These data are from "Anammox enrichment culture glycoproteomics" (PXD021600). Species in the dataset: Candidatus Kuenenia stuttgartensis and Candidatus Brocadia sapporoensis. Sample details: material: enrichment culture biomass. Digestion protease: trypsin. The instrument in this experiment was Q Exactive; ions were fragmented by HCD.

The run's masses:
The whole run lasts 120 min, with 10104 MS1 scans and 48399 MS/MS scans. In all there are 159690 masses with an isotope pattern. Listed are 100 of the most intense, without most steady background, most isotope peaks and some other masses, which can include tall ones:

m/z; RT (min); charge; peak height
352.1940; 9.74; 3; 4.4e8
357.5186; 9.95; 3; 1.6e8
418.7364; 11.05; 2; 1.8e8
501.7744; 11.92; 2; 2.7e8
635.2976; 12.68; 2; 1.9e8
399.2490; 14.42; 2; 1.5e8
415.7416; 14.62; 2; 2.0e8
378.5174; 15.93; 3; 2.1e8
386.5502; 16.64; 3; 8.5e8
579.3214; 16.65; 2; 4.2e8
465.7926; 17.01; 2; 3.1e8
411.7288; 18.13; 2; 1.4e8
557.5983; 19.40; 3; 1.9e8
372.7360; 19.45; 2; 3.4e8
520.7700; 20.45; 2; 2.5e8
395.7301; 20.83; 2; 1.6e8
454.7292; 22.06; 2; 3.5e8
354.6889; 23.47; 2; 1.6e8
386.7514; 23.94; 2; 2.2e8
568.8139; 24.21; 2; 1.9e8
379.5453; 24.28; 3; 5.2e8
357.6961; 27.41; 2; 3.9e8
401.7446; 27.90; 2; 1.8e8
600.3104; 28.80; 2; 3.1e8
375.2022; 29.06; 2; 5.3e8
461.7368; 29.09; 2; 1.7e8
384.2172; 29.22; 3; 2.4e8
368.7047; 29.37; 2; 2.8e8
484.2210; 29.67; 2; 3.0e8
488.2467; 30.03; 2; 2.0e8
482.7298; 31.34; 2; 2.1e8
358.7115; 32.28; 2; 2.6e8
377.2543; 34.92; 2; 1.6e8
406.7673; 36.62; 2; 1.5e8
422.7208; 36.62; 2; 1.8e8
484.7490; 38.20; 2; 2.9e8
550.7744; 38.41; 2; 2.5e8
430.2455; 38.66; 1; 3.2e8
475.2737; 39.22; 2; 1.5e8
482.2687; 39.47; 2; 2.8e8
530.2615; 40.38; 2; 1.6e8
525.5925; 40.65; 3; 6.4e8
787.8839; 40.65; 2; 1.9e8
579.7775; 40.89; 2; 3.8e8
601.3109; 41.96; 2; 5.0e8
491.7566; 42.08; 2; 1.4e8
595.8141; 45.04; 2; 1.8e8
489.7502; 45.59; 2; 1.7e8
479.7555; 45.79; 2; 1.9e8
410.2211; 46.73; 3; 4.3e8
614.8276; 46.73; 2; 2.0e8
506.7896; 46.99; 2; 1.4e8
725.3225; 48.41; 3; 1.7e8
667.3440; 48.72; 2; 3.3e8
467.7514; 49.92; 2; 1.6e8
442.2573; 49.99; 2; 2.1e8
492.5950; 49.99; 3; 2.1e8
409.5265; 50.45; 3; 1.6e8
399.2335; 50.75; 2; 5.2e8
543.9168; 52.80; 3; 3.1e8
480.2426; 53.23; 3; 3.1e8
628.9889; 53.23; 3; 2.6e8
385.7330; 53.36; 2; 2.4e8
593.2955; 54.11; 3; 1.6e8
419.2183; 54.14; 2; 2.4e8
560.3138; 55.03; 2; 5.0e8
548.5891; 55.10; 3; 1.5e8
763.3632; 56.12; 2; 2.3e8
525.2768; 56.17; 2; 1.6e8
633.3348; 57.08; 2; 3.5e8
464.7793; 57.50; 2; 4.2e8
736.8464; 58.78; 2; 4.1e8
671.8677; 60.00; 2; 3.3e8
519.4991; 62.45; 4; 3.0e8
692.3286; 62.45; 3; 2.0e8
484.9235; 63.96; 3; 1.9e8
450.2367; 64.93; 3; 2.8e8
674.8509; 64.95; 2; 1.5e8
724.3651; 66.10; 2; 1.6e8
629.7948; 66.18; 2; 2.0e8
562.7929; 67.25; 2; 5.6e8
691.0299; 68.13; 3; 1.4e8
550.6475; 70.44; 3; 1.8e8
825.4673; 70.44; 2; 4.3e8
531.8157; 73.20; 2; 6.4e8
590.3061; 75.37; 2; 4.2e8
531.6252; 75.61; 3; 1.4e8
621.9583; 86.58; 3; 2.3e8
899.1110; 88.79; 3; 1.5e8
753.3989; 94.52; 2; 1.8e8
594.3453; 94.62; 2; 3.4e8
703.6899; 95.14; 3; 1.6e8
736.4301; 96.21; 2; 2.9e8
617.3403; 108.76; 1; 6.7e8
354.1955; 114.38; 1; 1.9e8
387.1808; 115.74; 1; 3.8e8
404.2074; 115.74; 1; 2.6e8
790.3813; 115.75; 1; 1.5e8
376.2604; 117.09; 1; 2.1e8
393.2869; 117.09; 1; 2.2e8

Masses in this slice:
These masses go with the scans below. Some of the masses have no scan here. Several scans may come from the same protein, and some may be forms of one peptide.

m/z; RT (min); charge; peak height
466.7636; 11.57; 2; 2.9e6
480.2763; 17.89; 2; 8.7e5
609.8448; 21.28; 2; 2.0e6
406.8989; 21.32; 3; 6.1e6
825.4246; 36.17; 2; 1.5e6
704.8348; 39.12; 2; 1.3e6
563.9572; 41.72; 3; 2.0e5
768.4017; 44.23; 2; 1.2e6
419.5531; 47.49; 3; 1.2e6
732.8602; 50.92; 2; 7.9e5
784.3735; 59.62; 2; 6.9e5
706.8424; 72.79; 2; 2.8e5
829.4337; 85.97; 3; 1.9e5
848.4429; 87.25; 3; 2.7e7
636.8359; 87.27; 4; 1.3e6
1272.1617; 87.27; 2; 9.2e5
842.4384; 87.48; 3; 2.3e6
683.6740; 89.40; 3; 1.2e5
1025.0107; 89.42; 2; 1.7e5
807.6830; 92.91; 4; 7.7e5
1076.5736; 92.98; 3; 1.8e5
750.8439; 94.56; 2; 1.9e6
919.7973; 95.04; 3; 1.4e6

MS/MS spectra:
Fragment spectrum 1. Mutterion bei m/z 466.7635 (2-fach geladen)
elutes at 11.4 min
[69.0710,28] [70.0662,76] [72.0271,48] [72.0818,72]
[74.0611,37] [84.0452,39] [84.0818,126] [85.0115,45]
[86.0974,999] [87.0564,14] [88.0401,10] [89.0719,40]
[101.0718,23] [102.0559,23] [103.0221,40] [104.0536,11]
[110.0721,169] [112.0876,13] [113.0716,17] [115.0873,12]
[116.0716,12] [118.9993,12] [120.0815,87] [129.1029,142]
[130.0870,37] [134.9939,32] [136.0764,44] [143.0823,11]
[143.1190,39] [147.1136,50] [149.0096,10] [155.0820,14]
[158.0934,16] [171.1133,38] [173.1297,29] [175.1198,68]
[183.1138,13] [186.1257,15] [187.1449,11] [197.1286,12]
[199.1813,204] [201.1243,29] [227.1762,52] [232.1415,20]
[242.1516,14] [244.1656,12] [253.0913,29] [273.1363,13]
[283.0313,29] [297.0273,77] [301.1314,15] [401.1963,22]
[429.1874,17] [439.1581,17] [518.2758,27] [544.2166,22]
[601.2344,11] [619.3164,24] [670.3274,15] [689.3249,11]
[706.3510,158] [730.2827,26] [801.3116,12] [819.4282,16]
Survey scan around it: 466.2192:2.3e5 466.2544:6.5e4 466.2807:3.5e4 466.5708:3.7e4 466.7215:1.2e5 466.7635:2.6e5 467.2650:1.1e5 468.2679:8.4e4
Ion assignments: [(175.1198, "y1"), (518.2758, "y4"), (619.3164, "y5"), (706.3510, "y6"), (819.4282, "y7"), (227.1762, "b2"), (158.0934, "y1-NH3"), (689.3249, "y6-NH3"), (199.1813, "a2"), (173.1297, "int. LS-CO"), (183.1138, "int. LS-H2O"), (201.1243, "int. LS"), (74.0611, "imm T"), (84.0452, "imm Q-NH3"), (86.0974, "imm L/I"), (87.0564, "imm N"), (101.0718, "imm Q"), (112.0876, "imm R-NH3")]
What it could be:
1. LLSTTQNR	99%

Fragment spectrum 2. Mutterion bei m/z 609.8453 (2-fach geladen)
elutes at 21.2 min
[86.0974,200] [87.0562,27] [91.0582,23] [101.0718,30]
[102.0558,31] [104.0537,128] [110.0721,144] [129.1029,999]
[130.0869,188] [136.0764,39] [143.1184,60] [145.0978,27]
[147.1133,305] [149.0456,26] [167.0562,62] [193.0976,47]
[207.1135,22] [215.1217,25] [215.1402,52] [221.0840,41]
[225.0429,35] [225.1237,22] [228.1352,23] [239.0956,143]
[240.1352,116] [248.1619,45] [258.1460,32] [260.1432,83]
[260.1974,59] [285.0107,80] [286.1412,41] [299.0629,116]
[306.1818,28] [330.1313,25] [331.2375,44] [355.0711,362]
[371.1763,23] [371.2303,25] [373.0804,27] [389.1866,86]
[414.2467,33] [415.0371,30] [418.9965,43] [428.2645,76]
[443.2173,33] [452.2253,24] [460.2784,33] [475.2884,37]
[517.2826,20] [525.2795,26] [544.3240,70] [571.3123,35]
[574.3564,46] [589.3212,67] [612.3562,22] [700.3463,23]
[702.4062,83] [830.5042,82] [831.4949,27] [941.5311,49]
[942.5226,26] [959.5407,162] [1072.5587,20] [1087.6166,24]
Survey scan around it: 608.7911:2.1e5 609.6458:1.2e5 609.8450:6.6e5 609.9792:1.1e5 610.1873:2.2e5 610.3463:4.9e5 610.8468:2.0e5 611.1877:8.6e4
Ion assignments: [(147.1133, "y1"), (260.1974, "y2"), (331.2375, "y3"), (460.2784, "y4"), (589.3212, "y5"), (702.4062, "y6"), (830.5042, "y7"), (959.5407, "y8"), (544.3240, "y9^2"), (260.1432, "b2"), (389.1866, "b3"), (517.2826, "b4"), (129.1029, "y1-H2O"), (130.0869, "y1-NH3"), (571.3123, "y5-H2O"), (941.5311, "y8-H2O"), (942.5226, "y8-NH3"), (371.1763, "b3-H2O"), (612.3562, "b5-H2O"), (330.1313, "int. EEA"), (371.2303, "int. EKI"), (443.2173, "int. IEEA"), (86.0974, "imm L/I"), (102.0558, "imm E"), (104.0537, "imm M")]
What it could be:
1. MKEKIEEALK	99%

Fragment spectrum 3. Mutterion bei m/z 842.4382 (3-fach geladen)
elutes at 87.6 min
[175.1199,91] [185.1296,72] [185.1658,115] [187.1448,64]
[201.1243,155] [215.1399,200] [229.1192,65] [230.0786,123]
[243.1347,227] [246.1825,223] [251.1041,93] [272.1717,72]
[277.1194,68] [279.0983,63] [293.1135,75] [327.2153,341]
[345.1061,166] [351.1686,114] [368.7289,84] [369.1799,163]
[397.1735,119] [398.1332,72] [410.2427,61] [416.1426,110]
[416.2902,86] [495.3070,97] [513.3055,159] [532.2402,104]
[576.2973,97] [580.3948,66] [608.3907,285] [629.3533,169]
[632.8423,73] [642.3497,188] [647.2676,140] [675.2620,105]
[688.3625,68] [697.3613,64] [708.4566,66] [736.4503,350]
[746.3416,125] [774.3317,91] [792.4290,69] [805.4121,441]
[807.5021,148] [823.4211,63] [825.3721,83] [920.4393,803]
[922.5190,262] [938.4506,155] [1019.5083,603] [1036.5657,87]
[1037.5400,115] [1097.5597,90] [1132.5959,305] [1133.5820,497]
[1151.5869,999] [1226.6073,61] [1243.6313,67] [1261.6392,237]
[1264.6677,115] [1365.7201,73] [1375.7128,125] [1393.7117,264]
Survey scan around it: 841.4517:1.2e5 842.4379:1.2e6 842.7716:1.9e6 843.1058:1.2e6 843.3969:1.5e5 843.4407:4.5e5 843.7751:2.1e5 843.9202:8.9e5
Ion assignments: none
What it could be: no peptide assigned

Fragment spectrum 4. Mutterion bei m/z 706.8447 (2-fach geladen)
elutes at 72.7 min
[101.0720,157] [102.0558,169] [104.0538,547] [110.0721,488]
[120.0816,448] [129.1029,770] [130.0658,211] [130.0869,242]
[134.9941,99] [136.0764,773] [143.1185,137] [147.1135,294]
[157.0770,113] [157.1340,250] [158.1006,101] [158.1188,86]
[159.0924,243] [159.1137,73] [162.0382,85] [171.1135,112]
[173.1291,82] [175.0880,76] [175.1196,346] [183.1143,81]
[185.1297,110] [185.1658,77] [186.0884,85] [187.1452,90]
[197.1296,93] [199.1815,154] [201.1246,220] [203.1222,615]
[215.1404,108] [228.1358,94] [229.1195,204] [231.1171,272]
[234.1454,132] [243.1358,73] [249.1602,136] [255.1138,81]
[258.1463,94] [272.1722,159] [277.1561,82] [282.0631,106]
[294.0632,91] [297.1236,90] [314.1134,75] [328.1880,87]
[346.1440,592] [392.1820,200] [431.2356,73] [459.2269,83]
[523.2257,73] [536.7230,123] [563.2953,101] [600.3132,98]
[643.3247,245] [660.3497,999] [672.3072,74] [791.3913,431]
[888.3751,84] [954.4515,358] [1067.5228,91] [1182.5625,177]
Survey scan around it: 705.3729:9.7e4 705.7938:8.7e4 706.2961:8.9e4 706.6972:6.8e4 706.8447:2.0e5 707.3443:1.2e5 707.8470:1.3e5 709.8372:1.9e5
Ion assignments: [(175.1196, "y1"), (563.2953, "y4"), (660.3497, "y5"), (791.3913, "y6"), (954.4515, "y7"), (1182.5625, "y9"), (231.1171, "b2"), (346.1440, "b3"), (459.2269, "b4"), (643.3247, "y5-NH3"), (203.1222, "a2"), (431.2356, "a4"), (201.1246, "int. DL-CO"), (229.1195, "int. DL"), (249.1602, "int. LY-CO"), (277.1561, "int. LY"), (328.1880, "int. VDL"), (392.1820, "int. DLY"), (523.2257, "int. DLYM"), (101.0720, "imm Q"), (104.0538, "imm M"), (136.0764, "imm Y")]
What it could be:
1. MVDLYMPPQYR	99%

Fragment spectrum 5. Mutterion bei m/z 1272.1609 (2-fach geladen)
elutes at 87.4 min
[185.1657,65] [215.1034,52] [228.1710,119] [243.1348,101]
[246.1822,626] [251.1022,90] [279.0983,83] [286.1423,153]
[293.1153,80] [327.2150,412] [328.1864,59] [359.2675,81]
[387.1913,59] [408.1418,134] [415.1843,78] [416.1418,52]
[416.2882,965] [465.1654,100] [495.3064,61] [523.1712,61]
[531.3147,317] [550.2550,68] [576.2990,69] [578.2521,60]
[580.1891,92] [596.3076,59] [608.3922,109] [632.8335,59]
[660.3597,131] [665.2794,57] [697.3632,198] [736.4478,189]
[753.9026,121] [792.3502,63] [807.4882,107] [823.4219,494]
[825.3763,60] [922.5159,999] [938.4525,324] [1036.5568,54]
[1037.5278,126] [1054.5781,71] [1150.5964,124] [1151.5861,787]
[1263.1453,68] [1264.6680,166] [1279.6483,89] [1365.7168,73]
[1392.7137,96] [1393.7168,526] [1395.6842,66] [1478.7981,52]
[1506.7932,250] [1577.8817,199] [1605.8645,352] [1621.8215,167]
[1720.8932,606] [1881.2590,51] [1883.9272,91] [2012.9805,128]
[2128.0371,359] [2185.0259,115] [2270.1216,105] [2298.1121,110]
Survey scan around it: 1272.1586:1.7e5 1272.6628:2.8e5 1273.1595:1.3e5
Ion assignments: [(246.1822, "y2"), (359.2675, "y3"), (416.2882, "y4"), (531.3147, "y5"), (660.3597, "y6"), (823.4219, "y7"), (938.4525, "y8"), (1037.5278, "y9"), (1150.5964, "y10"), (1279.6483, "y11"), (1392.7137, "y12"), (1621.8215, "y15"), (327.2150, "b3"), (495.3064, "b5"), (608.3922, "b6"), (736.4478, "b7"), (807.4882, "b8"), (922.5159, "b9"), (1036.5568, "b11"), (1151.5861, "b12"), (576.2990, "b12^2"), (1264.6680, "b13"), (632.8335, "b13^2"), (1393.7168, "b14"), (697.3632, "b14^2"), (1506.7932, "b15"), (753.9026, "b15^2"), (1605.8645, "b16"), (1720.8932, "b17"), (2012.9805, "b19"), (2128.0371, "b20"), (2185.0259, "b21"), (2298.1121, "b22"), (228.1710, "y2-H2O"), (1365.7168, "a14"), (1478.7981, "a15"), (1263.1453, "precursor-H2O^2"), (215.1034, "int. VD"), (243.1348, "int. IE"), (251.1022, "int. DY-CO"), (279.0983, "int. DY"), (286.1423, "int. GDI"), (293.1153, "int. YE"), (328.1864, "int. LVD"), (408.1418, "int. DYE"), (415.1843, "int. GDIE"), (465.1654, "int. YEDG"), (523.1712, "int. DYED"), (596.3076, "int. PALQAD")]
What it could be:
1. GIRPALQADGGDIELVDYEDGIVK	99%

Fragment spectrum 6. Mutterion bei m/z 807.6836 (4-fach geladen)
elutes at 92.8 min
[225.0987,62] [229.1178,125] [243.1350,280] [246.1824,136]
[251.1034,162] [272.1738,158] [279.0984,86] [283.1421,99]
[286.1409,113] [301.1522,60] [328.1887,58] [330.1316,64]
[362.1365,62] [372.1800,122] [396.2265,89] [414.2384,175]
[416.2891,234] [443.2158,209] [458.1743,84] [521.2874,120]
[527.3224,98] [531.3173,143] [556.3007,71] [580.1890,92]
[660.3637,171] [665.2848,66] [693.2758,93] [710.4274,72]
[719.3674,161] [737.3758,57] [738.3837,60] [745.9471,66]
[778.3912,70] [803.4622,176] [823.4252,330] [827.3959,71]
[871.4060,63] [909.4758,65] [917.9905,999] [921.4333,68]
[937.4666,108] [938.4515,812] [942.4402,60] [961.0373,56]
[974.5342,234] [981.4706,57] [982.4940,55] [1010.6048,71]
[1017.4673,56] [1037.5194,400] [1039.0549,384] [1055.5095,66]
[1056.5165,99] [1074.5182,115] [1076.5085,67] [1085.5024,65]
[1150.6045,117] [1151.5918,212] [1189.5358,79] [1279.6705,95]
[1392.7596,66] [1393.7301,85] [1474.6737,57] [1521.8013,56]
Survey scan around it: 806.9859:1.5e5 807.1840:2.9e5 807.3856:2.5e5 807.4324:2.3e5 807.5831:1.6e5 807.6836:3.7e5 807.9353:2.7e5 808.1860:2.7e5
Ion assignments: [(246.1824, "y2"), (416.2891, "y4"), (531.3173, "y5"), (660.3637, "y6"), (823.4252, "y7"), (938.4515, "y8"), (1037.5194, "y9"), (1150.6045, "y10"), (1392.7596, "y26^2"), (243.1350, "b2"), (372.1800, "b3"), (443.2158, "b4"), (556.3007, "b5"), (1010.6048, "b9"), (710.4274, "b13^2"), (745.9471, "b14^2"), (803.4622, "b15^2"), (917.9905, "b18^2"), (974.5342, "b19^2"), (1039.0549, "b20^2"), (921.4333, "y8-NH3"), (909.4758, "b18-NH3^2"), (229.1178, "int. DI"), (251.1034, "int. DY-CO"), (279.0984, "int. DY"), (286.1409, "int. GDI"), (328.1887, "int. LVD"), (330.1316, "int. EEA")]
What it could be:
1. IEEALKGIRPALQADGGDIELVDYEDGIVK via the M+1 peak	99%

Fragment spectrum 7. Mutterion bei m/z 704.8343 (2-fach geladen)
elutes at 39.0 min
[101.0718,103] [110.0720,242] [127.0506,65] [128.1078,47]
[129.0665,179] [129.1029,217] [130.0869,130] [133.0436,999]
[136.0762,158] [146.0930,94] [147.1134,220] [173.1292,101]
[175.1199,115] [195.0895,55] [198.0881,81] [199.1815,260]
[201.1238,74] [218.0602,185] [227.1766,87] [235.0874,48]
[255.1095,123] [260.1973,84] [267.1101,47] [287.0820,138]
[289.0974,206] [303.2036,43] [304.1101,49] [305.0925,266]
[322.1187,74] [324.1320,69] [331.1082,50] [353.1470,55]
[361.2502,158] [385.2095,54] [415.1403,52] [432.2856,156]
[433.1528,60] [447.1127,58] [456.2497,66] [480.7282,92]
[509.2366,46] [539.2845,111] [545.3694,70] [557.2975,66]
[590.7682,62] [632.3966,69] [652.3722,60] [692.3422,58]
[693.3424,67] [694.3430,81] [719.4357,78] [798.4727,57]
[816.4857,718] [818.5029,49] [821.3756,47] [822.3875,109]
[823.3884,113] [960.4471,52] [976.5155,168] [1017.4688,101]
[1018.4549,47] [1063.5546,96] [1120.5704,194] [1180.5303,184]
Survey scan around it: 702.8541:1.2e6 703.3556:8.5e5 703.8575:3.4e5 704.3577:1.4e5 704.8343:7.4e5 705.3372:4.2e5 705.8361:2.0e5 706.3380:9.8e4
Ion assignments: [(147.1134, "y1"), (260.1973, "y2"), (361.2502, "y3"), (432.2856, "y4"), (545.3694, "y5"), (632.3966, "y6"), (719.4357, "y7"), (816.4857, "y8"), (976.5155, "y9"), (1063.5546, "y10"), (1120.5704, "y11"), (129.0665, "b2"), (289.0974, "b3"), (433.1528, "b5"), (129.1029, "y1-H2O"), (130.0869, "y1-NH3"), (798.4727, "y8-H2O"), (415.1403, "b5-H2O"), (101.0718, "a2"), (287.0820, "int. C(+57.02)GS-H2O"), (305.0925, "int. C(+57.02)GS"), (385.2095, "int. PSSL"), (456.2497, "int. PSSLA"), (557.2975, "int. PSSLAT"), (133.0436, "imm C(cam)")]
What it could be:
1. GAC(+57.02)GSC(+57.02)PSSLATLK	99%

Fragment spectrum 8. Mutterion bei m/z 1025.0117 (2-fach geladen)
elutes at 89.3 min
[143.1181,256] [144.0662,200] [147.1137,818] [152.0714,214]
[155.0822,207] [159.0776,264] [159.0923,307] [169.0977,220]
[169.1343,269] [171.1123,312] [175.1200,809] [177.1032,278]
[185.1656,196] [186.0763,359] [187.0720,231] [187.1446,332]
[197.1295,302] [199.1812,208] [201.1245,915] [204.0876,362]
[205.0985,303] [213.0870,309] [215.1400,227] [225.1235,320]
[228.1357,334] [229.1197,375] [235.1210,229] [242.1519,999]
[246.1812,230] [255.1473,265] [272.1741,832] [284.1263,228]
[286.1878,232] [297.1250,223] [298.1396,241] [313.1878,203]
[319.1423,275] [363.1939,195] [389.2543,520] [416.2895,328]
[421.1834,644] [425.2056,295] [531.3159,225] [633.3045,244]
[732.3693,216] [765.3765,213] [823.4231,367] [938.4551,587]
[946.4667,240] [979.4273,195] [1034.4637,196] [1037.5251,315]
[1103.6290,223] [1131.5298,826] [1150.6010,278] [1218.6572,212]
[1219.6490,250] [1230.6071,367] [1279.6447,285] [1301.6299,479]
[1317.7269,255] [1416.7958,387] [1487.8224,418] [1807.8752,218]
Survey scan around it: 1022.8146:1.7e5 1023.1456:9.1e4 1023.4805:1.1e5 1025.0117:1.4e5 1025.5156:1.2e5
Against scan 5, this peptide measures about 494.30 Da lighter. The peaks in common include that scan's y2, y4, y5, y7, y8, y9, y10 and y11. Shifted by that mass: that scan's b7 to 242.1519 (b2 here), b8 to 313.1878 (b3 here).
Ion assignments: [(147.1137, "y1"), (246.1812, "y2"), (416.2895, "y4"), (531.3159, "y5"), (823.4231, "y7"), (938.4551, "y8"), (1037.5251, "y9"), (1150.6010, "y10"), (1279.6447, "y11"), (1807.8752, "y17"), (242.1519, "b2"), (313.1878, "b3"), (225.1235, "b2-NH3")]
What it could be:
1. LQADGGDIELVDYEDGIVK	99%

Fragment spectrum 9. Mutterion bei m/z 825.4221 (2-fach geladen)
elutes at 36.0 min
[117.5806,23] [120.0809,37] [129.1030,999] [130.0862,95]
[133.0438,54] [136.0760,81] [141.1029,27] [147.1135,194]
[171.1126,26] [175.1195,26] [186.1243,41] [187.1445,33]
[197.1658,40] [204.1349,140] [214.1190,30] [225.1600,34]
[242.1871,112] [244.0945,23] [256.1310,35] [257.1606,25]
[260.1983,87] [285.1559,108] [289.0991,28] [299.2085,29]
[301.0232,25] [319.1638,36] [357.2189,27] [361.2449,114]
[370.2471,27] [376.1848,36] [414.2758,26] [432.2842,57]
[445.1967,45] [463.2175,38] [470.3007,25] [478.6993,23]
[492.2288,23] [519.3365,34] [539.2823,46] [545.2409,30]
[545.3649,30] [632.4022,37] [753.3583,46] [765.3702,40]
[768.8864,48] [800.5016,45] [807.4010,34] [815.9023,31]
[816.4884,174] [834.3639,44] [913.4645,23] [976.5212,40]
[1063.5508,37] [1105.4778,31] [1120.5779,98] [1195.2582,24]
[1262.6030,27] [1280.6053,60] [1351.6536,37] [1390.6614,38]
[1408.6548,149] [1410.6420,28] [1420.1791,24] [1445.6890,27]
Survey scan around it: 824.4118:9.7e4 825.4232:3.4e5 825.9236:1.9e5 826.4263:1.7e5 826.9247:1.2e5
Compared with scan 7, this peptide measures about 241.18 Da heavier. Shared peaks include scan 7's y3, y4, y5, y6, y8, y9, y10 and y11. Moved by the same mass: scan 7's b2 to 370.2471 (b4 here).
Ion assignments: [(147.1135, "y1"), (260.1983, "y2"), (361.2449, "y3"), (432.2842, "y4"), (545.3649, "y5"), (632.4022, "y6"), (816.4884, "y8"), (976.5212, "y9"), (1063.5508, "y10"), (1120.5779, "y11"), (1280.6053, "y12"), (1351.6536, "y13"), (1408.6548, "y14"), (768.8864, "y15^2"), (242.1871, "b2"), (299.2085, "b3"), (370.2471, "b4"), (834.3639, "b8"), (1105.4778, "b11"), (1390.6614, "b14"), (129.1030, "y1-H2O"), (130.0862, "y1-NH3"), (414.2758, "y4-H2O"), (1262.6030, "y12-H2O"), (225.1600, "b2-NH3"), (257.1606, "int. KGA"), (289.0991, "int. GAC(+57.02)"), (133.0438, "imm C(cam)")]
What it could be:
1. LKGAC(+57.02)GSC(+57.02)PSSLATLK	99%

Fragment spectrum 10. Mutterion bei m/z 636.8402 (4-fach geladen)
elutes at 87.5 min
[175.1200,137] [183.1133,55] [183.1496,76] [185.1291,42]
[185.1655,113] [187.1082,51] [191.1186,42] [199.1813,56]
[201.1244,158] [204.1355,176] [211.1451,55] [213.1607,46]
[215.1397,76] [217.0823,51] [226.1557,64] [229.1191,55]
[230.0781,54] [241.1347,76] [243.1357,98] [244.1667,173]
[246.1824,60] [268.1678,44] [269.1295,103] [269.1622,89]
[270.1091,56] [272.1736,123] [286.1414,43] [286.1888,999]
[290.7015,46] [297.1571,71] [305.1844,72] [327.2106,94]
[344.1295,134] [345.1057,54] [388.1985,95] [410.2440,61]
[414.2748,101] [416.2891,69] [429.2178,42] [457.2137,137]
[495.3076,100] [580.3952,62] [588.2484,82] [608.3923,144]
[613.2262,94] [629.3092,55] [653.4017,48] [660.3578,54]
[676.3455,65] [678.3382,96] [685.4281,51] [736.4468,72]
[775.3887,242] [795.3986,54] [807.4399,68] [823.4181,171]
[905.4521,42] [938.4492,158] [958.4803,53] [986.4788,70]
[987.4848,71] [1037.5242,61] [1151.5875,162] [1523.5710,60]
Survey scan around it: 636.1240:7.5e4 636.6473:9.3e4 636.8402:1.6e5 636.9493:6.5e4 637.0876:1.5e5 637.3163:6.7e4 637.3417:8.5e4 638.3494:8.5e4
Ion assignments: [(246.1824, "y2"), (416.2891, "y4"), (660.3578, "y6"), (823.4181, "y7"), (938.4492, "y8"), (1037.5242, "y9"), (327.2106, "b3"), (495.3076, "b5"), (608.3923, "b6"), (736.4468, "b7"), (1151.5875, "b12"), (580.3952, "a6")]
What it could be:
1. GIRPALQADGGDIELVDYEDGIVK via the M+1 peak	90%

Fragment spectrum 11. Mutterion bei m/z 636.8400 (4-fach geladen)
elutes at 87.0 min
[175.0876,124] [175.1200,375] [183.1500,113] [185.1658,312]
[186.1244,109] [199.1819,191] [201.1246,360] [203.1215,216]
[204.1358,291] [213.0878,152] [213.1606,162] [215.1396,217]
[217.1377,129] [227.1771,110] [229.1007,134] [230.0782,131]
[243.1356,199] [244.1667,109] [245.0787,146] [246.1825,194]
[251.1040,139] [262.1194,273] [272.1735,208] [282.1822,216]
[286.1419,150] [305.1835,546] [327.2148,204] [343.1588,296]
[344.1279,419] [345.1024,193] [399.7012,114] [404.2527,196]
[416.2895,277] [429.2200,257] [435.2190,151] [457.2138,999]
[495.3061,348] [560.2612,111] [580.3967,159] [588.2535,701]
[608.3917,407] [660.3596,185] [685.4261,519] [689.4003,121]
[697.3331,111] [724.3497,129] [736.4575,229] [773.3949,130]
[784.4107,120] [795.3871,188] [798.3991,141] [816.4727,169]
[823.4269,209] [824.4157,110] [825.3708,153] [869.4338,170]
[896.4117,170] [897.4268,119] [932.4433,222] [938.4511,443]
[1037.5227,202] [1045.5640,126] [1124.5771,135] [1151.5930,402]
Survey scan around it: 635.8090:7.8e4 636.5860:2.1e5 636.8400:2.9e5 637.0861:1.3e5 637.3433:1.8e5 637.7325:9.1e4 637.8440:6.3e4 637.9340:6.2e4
Ion assignments: [(246.1825, "y2"), (416.2895, "y4"), (660.3596, "y6"), (823.4269, "y7"), (938.4511, "y8"), (1037.5227, "y9"), (327.2148, "b3"), (495.3061, "b5"), (608.3917, "b6"), (736.4575, "b7"), (404.2527, "b8^2"), (1151.5930, "b12"), (580.3967, "a6"), (230.0782, "int. DGG"), (282.1822, "int. PAL"), (286.1419, "int. GDI")]
What it could be:
1. GIRPALQADGGDIELVDYEDGIVK via the M+1 peak	90%

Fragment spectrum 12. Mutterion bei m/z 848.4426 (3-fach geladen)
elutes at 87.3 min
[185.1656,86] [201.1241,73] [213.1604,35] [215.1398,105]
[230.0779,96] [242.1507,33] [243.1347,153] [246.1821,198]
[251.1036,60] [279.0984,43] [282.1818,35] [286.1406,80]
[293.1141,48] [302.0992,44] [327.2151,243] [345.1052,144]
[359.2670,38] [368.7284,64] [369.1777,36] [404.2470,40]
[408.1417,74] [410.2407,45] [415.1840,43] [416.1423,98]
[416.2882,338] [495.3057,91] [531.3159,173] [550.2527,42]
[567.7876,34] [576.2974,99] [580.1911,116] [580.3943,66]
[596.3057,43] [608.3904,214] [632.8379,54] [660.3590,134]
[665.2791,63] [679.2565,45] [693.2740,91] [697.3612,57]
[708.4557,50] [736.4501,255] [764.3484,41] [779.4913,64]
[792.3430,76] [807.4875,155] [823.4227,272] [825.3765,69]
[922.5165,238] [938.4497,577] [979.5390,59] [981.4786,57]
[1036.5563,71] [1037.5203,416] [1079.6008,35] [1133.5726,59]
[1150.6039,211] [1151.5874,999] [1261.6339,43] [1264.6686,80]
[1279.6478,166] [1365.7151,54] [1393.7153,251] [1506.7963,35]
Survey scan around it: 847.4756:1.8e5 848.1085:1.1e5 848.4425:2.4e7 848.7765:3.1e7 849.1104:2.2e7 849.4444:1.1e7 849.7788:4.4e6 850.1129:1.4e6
The same neutral mass as scan 5, in a different charge state and at about the same time. The peaks in common include that scan's y4, y5, y6, y7, y8, y9, y10 and y11.
Ion assignments: [(246.1821, "y2"), (359.2670, "y3"), (416.2882, "y4"), (531.3159, "y5"), (660.3590, "y6"), (823.4227, "y7"), (938.4497, "y8"), (1037.5203, "y9"), (1150.6039, "y10"), (1279.6478, "y11"), (327.2151, "b3"), (495.3057, "b5"), (608.3904, "b6"), (736.4501, "b7"), (368.7284, "b7^2"), (807.4875, "b8"), (404.2470, "b8^2"), (922.5165, "b9"), (979.5390, "b10"), (1036.5563, "b11"), (1151.5874, "b12"), (576.2974, "b12^2"), (1264.6686, "b13"), (632.8379, "b13^2"), (1393.7153, "b14"), (697.3612, "b14^2"), (1506.7963, "b15"), (1261.6339, "y11-H2O"), (1133.5726, "b12-H2O"), (567.7876, "b12-NH3^2"), (580.3943, "a6"), (708.4557, "a7"), (779.4913, "a8"), (1365.7151, "a14"), (185.1656, "int. LV-CO"), (213.1604, "int. LV"), (215.1398, "int. IE-CO"), (230.0779, "int. DGG"), (242.1507, "int. LQ"), (243.1347, "int. IE"), (251.1036, "int. DY-CO"), (279.0984, "int. DY"), (282.1818, "int. PAL"), (286.1406, "int. GDI"), (293.1141, "int. YE"), (302.0992, "int. EDG"), (345.1052, "int. DGGD"), (408.1417, "int. DYE"), (410.2407, "int. PALQ"), (415.1840, "int. GDIE"), (596.3057, "int. PALQAD")]
What it could be:
1. GIRPALQADGGDIELVDYEDGIVK	99%

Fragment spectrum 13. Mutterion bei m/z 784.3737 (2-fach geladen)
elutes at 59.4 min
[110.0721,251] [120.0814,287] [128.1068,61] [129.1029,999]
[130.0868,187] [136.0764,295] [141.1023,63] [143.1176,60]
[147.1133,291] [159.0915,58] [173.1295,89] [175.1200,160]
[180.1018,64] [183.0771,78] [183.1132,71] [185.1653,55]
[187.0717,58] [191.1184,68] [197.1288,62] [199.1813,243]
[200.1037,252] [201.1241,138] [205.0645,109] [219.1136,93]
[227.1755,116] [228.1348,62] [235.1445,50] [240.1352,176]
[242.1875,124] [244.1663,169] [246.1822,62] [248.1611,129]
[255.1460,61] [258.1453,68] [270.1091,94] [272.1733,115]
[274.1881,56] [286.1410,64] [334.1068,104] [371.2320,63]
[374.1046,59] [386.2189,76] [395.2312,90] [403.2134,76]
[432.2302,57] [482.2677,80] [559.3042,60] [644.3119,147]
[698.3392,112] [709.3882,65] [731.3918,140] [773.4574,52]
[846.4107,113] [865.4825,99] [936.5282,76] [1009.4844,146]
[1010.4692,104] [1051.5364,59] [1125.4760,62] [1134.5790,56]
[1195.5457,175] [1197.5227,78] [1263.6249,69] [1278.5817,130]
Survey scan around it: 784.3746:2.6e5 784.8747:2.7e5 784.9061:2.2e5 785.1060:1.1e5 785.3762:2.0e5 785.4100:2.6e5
Ion assignments: [(147.1133, "y1"), (244.1663, "y2"), (432.2302, "y4"), (644.3119, "y6"), (1197.5227, "y11"), (201.1241, "b2"), (258.1453, "b3"), (371.2320, "b4"), (129.1029, "y1-H2O"), (130.0868, "y1-NH3"), (183.1132, "b2-H2O"), (240.1352, "b3-H2O"), (173.1295, "a2"), (270.1091, "int. PN(+0.98)G"), (286.1410, "int. GLD"), (136.0764, "imm Y")]
What it could be:
1. VTGLDTSSYPN(+0.98)GMPK	98%

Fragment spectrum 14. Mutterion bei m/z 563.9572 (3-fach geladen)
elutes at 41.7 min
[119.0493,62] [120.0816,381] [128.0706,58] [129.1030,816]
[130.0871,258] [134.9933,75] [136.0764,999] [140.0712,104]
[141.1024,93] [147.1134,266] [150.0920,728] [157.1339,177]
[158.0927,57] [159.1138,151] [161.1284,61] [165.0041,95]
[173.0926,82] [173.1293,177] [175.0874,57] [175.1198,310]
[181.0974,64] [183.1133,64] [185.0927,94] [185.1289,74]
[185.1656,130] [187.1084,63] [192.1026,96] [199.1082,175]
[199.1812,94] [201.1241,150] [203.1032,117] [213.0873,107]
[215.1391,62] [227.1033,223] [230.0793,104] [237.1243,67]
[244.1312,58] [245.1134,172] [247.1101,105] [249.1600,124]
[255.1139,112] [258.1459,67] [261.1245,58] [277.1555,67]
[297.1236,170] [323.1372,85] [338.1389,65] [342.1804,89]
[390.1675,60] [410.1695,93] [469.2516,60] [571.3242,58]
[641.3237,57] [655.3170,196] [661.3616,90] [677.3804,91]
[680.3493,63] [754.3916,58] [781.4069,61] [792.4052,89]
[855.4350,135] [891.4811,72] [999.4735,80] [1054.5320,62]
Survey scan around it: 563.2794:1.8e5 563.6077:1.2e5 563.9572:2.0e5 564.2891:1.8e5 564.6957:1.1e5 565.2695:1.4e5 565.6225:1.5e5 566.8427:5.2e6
Ion assignments: [(147.1134, "y1"), (469.2516, "y4"), (655.3170, "y6"), (754.3916, "y7"), (855.4350, "y8"), (129.1030, "y1-H2O"), (130.0871, "y1-NH3"), (201.1241, "y2-NH3"), (213.0873, "b2-H2O"), (203.1032, "a2"), (258.1459, "int. TVG"), (136.0764, "imm Y")]
What it could be:
1. ETQSIYLTVGEHNAK	90%

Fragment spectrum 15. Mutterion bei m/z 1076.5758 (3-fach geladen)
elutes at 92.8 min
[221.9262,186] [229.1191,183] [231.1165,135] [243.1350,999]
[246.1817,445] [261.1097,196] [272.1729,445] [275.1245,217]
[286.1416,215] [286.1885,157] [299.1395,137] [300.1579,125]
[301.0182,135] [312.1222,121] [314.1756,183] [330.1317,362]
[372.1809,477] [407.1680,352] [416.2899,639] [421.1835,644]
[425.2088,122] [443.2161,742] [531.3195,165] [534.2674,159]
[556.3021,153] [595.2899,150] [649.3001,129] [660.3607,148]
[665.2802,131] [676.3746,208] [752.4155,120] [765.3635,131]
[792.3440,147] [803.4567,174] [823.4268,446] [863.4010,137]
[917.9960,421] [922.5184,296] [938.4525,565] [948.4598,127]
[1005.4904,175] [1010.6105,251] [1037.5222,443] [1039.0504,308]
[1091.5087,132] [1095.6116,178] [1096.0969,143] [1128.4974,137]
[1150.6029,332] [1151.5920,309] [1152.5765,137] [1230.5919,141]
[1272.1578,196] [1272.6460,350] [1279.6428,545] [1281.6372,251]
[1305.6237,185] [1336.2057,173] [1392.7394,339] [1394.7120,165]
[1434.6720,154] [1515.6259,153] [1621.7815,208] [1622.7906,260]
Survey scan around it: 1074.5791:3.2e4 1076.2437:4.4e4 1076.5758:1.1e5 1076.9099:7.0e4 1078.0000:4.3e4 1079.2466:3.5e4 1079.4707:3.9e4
Ion assignments: [(246.1817, "y2"), (416.2899, "y4"), (531.3195, "y5"), (660.3607, "y6"), (823.4268, "y7"), (938.4525, "y8"), (1037.5222, "y9"), (1150.6029, "y10"), (1279.6428, "y11"), (1392.7394, "y12"), (1621.7815, "y15"), (1272.1578, "y24^2"), (1336.2057, "y25^2"), (243.1350, "b2"), (372.1809, "b3"), (443.2161, "b4"), (556.3021, "b5"), (1010.6105, "b9"), (803.4567, "b15^2"), (917.9960, "b18^2"), (1039.0504, "b20^2"), (1095.6116, "b21^2"), (425.2088, "b4-H2O"), (229.1191, "int. DI"), (286.1416, "int. GDI"), (312.1222, "int. EEA-H2O"), (314.1756, "int. EAL"), (330.1317, "int. EEA"), (1622.7906, "y15 13C")]
What it could be:
1. IEEALKGIRPALQADGGDIELVDYEDGIVK via the M+1 peak	99%

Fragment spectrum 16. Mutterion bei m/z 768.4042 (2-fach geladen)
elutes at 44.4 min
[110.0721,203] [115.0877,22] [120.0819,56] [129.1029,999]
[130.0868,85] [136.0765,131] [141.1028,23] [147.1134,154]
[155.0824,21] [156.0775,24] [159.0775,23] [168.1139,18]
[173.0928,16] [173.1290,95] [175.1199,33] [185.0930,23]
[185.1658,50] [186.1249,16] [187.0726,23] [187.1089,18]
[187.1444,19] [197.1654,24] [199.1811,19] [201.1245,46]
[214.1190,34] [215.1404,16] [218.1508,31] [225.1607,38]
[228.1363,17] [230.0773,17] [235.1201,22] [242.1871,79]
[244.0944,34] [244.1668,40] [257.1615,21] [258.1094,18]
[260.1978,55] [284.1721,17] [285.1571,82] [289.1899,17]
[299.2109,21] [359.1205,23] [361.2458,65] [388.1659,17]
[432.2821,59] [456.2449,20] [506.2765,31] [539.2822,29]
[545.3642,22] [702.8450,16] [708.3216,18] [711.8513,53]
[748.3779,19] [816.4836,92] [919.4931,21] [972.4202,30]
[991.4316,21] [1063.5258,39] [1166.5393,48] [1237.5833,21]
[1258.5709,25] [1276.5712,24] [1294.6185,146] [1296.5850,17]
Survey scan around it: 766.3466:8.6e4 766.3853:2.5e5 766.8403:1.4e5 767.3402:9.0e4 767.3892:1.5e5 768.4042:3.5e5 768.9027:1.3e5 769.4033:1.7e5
Relative to scan 9, this peptide measures about 114.04 Da lighter. Recurring here: scan 9's b2, b3, y1, y2, y3, y4, y5 and y8. Shifted by that mass, divided by the ion's charge: scan 9's b11 to 991.4316, y14 to 1294.6185, y15^2 to 711.8513.
Ion assignments: [(147.1134, "y1"), (260.1978, "y2"), (361.2458, "y3"), (432.2821, "y4"), (545.3642, "y5"), (816.4836, "y8"), (919.4931, "y9"), (1166.5393, "y12"), (1237.5833, "y13"), (1294.6185, "y14"), (711.8513, "y15^2"), (242.1871, "b2"), (299.2109, "b3"), (991.4316, "b11"), (129.1029, "y1-H2O"), (130.0868, "y1-NH3"), (702.8450, "y15-H2O^2"), (225.1607, "b2-NH3"), (1258.5709, "b14-H2O"), (257.1615, "int. KGA"), (456.2449, "int. PSSLA")]
What it could be:
1. LKGACGSCPSSLATLK	99%

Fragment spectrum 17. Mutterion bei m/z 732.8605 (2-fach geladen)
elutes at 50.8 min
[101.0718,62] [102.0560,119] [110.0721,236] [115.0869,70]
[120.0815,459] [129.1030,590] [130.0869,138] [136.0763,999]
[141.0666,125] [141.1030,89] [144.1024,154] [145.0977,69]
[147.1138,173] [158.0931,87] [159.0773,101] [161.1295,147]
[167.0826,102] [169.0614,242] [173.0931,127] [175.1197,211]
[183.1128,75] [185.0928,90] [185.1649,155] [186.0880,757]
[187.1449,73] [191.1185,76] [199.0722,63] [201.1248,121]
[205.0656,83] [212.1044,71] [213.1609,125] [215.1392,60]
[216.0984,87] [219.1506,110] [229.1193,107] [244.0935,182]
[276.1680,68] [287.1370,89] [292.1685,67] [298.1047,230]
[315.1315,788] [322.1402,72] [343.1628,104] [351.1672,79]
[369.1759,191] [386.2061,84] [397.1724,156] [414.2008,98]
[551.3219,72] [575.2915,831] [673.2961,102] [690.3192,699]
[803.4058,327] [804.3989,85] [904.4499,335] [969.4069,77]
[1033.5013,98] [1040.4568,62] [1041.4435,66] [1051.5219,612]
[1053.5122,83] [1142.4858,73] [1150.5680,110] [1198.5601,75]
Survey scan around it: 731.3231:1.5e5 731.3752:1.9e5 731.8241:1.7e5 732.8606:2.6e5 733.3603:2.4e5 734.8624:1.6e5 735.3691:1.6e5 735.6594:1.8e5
Ion assignments: [(175.1197, "y1"), (276.1680, "y2"), (575.2915, "y5"), (690.3192, "y6"), (803.4058, "y7"), (904.4499, "y8"), (1051.5219, "y9"), (186.0880, "b2"), (315.1315, "b3"), (414.2008, "b4"), (673.2961, "y6-NH3"), (1033.5013, "y9-H2O"), (169.0614, "b2-NH3"), (298.1047, "b3-NH3"), (397.1724, "b4-NH3"), (158.0931, "a2"), (287.1370, "a3"), (386.2061, "a4"), (187.1449, "int. TL-CO"), (201.1248, "int. EV-CO"), (215.1392, "int. TL"), (216.0984, "int. NT"), (229.1193, "int. EV"), (244.0935, "int. NE"), (343.1628, "int. NEV"), (101.0718, "imm Q"), (102.0560, "imm E"), (120.0815, "imm F")]
What it could be:
1. ANEVFTLN(+0.98)GQNTR	99%

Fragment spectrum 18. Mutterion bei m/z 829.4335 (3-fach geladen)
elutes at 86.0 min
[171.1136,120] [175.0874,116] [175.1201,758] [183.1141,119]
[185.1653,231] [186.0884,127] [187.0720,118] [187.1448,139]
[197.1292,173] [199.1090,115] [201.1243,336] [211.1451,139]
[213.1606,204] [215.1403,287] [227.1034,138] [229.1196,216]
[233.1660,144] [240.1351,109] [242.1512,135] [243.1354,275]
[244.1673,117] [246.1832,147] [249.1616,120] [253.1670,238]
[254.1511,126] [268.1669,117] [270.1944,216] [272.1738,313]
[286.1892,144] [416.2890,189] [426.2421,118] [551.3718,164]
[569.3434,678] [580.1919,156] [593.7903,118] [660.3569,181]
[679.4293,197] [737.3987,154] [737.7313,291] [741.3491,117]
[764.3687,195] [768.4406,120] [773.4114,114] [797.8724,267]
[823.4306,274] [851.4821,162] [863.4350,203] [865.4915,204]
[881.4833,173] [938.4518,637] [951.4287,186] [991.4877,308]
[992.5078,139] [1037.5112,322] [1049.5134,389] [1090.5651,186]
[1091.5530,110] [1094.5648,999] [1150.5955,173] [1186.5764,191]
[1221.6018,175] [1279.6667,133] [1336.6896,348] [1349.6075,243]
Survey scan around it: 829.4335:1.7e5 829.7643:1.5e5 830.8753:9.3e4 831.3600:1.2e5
Against scan 12, this peptide measures about 57.03 Da lighter. The peaks in common include scan 12's y2, y4, y6, y7, y8, y9, y10 and y11. Shifted by that mass: scan 12's b3 to 270.1944 (b2 here), b6 to 551.3718 (b5 here), b7 to 679.4293 (b6 here), b9 to 865.4915 (b8 here), b12 to 1094.5648 (b11 here).
Ion assignments: [(246.1832, "y2"), (416.2890, "y4"), (660.3569, "y6"), (823.4306, "y7"), (938.4518, "y8"), (1037.5112, "y9"), (1150.5955, "y10"), (1279.6667, "y11"), (270.1944, "b2"), (551.3718, "b5"), (679.4293, "b6"), (865.4915, "b8"), (1094.5648, "b11"), (1336.6896, "b13"), (253.1670, "b2-NH3"), (175.1201, "b3-H2O^2")]
What it could be:
1. IRPALQADGGDIELVDYEDGIVK	99%

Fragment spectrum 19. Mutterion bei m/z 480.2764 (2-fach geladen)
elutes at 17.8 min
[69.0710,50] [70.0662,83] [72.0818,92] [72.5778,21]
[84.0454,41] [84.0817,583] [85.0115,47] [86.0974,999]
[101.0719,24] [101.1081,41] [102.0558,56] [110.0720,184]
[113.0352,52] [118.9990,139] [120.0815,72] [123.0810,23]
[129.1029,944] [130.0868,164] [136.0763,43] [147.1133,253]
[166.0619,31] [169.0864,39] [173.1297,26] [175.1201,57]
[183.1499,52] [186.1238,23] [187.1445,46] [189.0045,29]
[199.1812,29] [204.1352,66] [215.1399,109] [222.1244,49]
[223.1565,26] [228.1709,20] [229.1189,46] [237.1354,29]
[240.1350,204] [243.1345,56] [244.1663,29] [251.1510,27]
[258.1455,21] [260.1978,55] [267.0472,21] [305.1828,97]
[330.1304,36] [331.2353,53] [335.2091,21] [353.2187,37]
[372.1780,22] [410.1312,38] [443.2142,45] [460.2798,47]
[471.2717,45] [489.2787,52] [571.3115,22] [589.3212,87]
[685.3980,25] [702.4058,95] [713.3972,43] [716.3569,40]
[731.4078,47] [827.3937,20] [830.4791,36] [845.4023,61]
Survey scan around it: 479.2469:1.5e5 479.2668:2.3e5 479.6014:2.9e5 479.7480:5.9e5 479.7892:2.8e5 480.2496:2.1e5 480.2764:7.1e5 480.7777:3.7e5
Against scan 2, this peptide measures about 259.14 Da lighter. Shared peaks include scan 2's y1, y2, y3, y4, y5 and y6. Shifted by that mass: scan 2's b4 to 258.1455 (b2 here).
Ion assignments: [(147.1133, "y1"), (260.1978, "y2"), (331.2353, "y3"), (460.2798, "y4"), (589.3212, "y5"), (702.4058, "y6"), (258.1455, "b2"), (129.1029, "y1-H2O"), (130.0868, "y1-NH3"), (571.3115, "y5-H2O"), (240.1350, "b2-H2O"), (353.2187, "b3-H2O"), (102.0558, "a1"), (471.2717, "precursor-H2O^2"), (330.1304, "int. EEA"), (372.1780, "int. IEE"), (443.2142, "int. IEEA"), (84.0454, "imm E-H2O"), (84.0817, "imm K-NH3"), (86.0974, "imm L/I"), (101.1081, "imm K")]
What it could be:
1. EKIEEALK	99%

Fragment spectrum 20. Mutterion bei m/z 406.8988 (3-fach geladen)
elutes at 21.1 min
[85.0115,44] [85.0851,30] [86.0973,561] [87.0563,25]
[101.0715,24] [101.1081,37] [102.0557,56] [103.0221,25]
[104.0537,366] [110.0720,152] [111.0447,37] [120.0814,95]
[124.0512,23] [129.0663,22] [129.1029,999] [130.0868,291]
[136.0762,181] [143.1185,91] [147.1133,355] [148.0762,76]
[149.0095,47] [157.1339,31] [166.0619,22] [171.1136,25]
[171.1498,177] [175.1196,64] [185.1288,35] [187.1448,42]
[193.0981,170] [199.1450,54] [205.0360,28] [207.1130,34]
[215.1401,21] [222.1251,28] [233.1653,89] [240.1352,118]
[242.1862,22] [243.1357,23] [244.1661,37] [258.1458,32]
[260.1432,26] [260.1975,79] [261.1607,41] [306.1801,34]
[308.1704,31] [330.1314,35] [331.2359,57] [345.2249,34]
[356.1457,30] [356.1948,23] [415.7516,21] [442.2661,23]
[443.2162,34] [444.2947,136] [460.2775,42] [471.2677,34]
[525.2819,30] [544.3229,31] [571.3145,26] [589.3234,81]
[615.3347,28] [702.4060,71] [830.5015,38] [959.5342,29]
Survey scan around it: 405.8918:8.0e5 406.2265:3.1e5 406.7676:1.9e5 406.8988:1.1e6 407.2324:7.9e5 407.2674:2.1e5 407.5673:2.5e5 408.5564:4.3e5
Same neutral mass as scan 2, in a different charge state and at about the same time. Shared peaks include that scan's y2, y3, y4, y5, y6, y7, y8 and y9^2.
Ion assignments: [(147.1133, "y1"), (260.1975, "y2"), (331.2359, "y3"), (460.2775, "y4"), (589.3234, "y5"), (702.4060, "y6"), (830.5015, "y7"), (415.7516, "y7^2"), (959.5342, "y8"), (544.3229, "y9^2"), (260.1432, "b2"), (129.1029, "y1-H2O"), (130.0868, "y1-NH3"), (242.1862, "y2-H2O"), (442.2661, "y4-H2O"), (571.3145, "y5-H2O"), (471.2677, "y8-H2O^2"), (330.1314, "int. EEA"), (443.2162, "int. IEEA"), (86.0973, "imm L/I"), (101.1081, "imm K"), (102.0557, "imm E"), (104.0537, "imm M")]
What it could be:
1. MKEKIEEALK	99%

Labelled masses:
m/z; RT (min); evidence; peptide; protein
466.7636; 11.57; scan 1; LLSTTQNR; Cytochrome c biogenesis protein (Q1Q1G8)
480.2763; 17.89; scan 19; EKIEEALK; NIF system FeS cluster assembly NifU C-terminal domain-containing protein (Q1Q0K4)
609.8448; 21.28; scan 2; MKEKIEEALK; NIF system FeS cluster assembly NifU C-terminal domain-containing protein (Q1Q0K4)
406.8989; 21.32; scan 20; MKEKIEEALK; NIF system FeS cluster assembly NifU C-terminal domain-containing protein (Q1Q0K4)
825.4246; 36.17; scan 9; LKGAC(+57.02)GSC(+57.02)PSSLATLK; NIF system FeS cluster assembly NifU C-terminal domain-containing protein (Q1Q0K4)
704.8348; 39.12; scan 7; GAC(+57.02)GSC(+57.02)PSSLATLK; NIF system FeS cluster assembly NifU C-terminal domain-containing protein (Q1Q0K4)
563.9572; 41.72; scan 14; ETQSIYLTVGEHNAK; Cytochrome c biogenesis protein (Q1Q1G8)
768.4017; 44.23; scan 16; LKGACGSCPSSLATLK; NIF system FeS cluster assembly NifU C-terminal domain-containing protein (Q1Q0K4)
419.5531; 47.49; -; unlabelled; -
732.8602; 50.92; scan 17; ANEVFTLN(+0.98)GQNTR; Cytochrome c biogenesis protein (Q1Q1G8)
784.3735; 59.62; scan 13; VTGLDTSSYPN(+0.98)GMPK; Cytochrome c biogenesis protein (Q1Q1G8)
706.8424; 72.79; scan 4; MVDLYMPPQYR; Cytochrome c biogenesis protein (Q1Q1G8)
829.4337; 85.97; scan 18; IRPALQADGGDIELVDYEDGIVK; NIF system FeS cluster assembly NifU C-terminal domain-containing protein (Q1Q0K4)
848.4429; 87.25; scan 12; GIRPALQADGGDIELVDYEDGIVK; NIF system FeS cluster assembly NifU C-terminal domain-containing protein (Q1Q0K4)
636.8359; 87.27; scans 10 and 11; GIRPALQADGGDIELVDYEDGIVK via the M+1 peak; NIF system FeS cluster assembly NifU C-terminal domain-containing protein (Q1Q0K4)
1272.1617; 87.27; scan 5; GIRPALQADGGDIELVDYEDGIVK; NIF system FeS cluster assembly NifU C-terminal domain-containing protein (Q1Q0K4)
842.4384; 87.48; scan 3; unlabelled; -
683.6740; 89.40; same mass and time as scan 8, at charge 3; LQADGGDIELVDYEDGIVK; NIF system FeS cluster assembly NifU C-terminal domain-containing protein (Q1Q0K4)
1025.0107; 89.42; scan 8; LQADGGDIELVDYEDGIVK; NIF system FeS cluster assembly NifU C-terminal domain-containing protein (Q1Q0K4)
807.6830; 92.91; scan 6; IEEALKGIRPALQADGGDIELVDYEDGIVK via the M+1 peak; NIF system FeS cluster assembly NifU C-terminal domain-containing protein (Q1Q0K4)
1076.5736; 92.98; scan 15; IEEALKGIRPALQADGGDIELVDYEDGIVK via the M+1 peak; NIF system FeS cluster assembly NifU C-terminal domain-containing protein (Q1Q0K4)
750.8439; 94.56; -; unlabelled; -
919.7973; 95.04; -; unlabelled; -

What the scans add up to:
- Scans 1, 4, 13, 14 and 17: 5 peptides of Cytochrome c biogenesis protein (KsCSTR_15050, Q1Q1G8, Kuenenia stuttgartiensis). These scans cover residues 142-156, 215-238 and 244-266 of its 322 residues.
- Scans 2, 5, 6, 7, 8, 9, 10, 11, 12, 15, 16, 18, 19 and 20: 8 peptides of NIF system FeS cluster assembly NifU C-terminal domain-containing protein (KsCSTR_27240, Q1Q0K4, Kuenenia stuttgartiensis). These scans cover residues 1-34 and 37-52 of its 72 residues.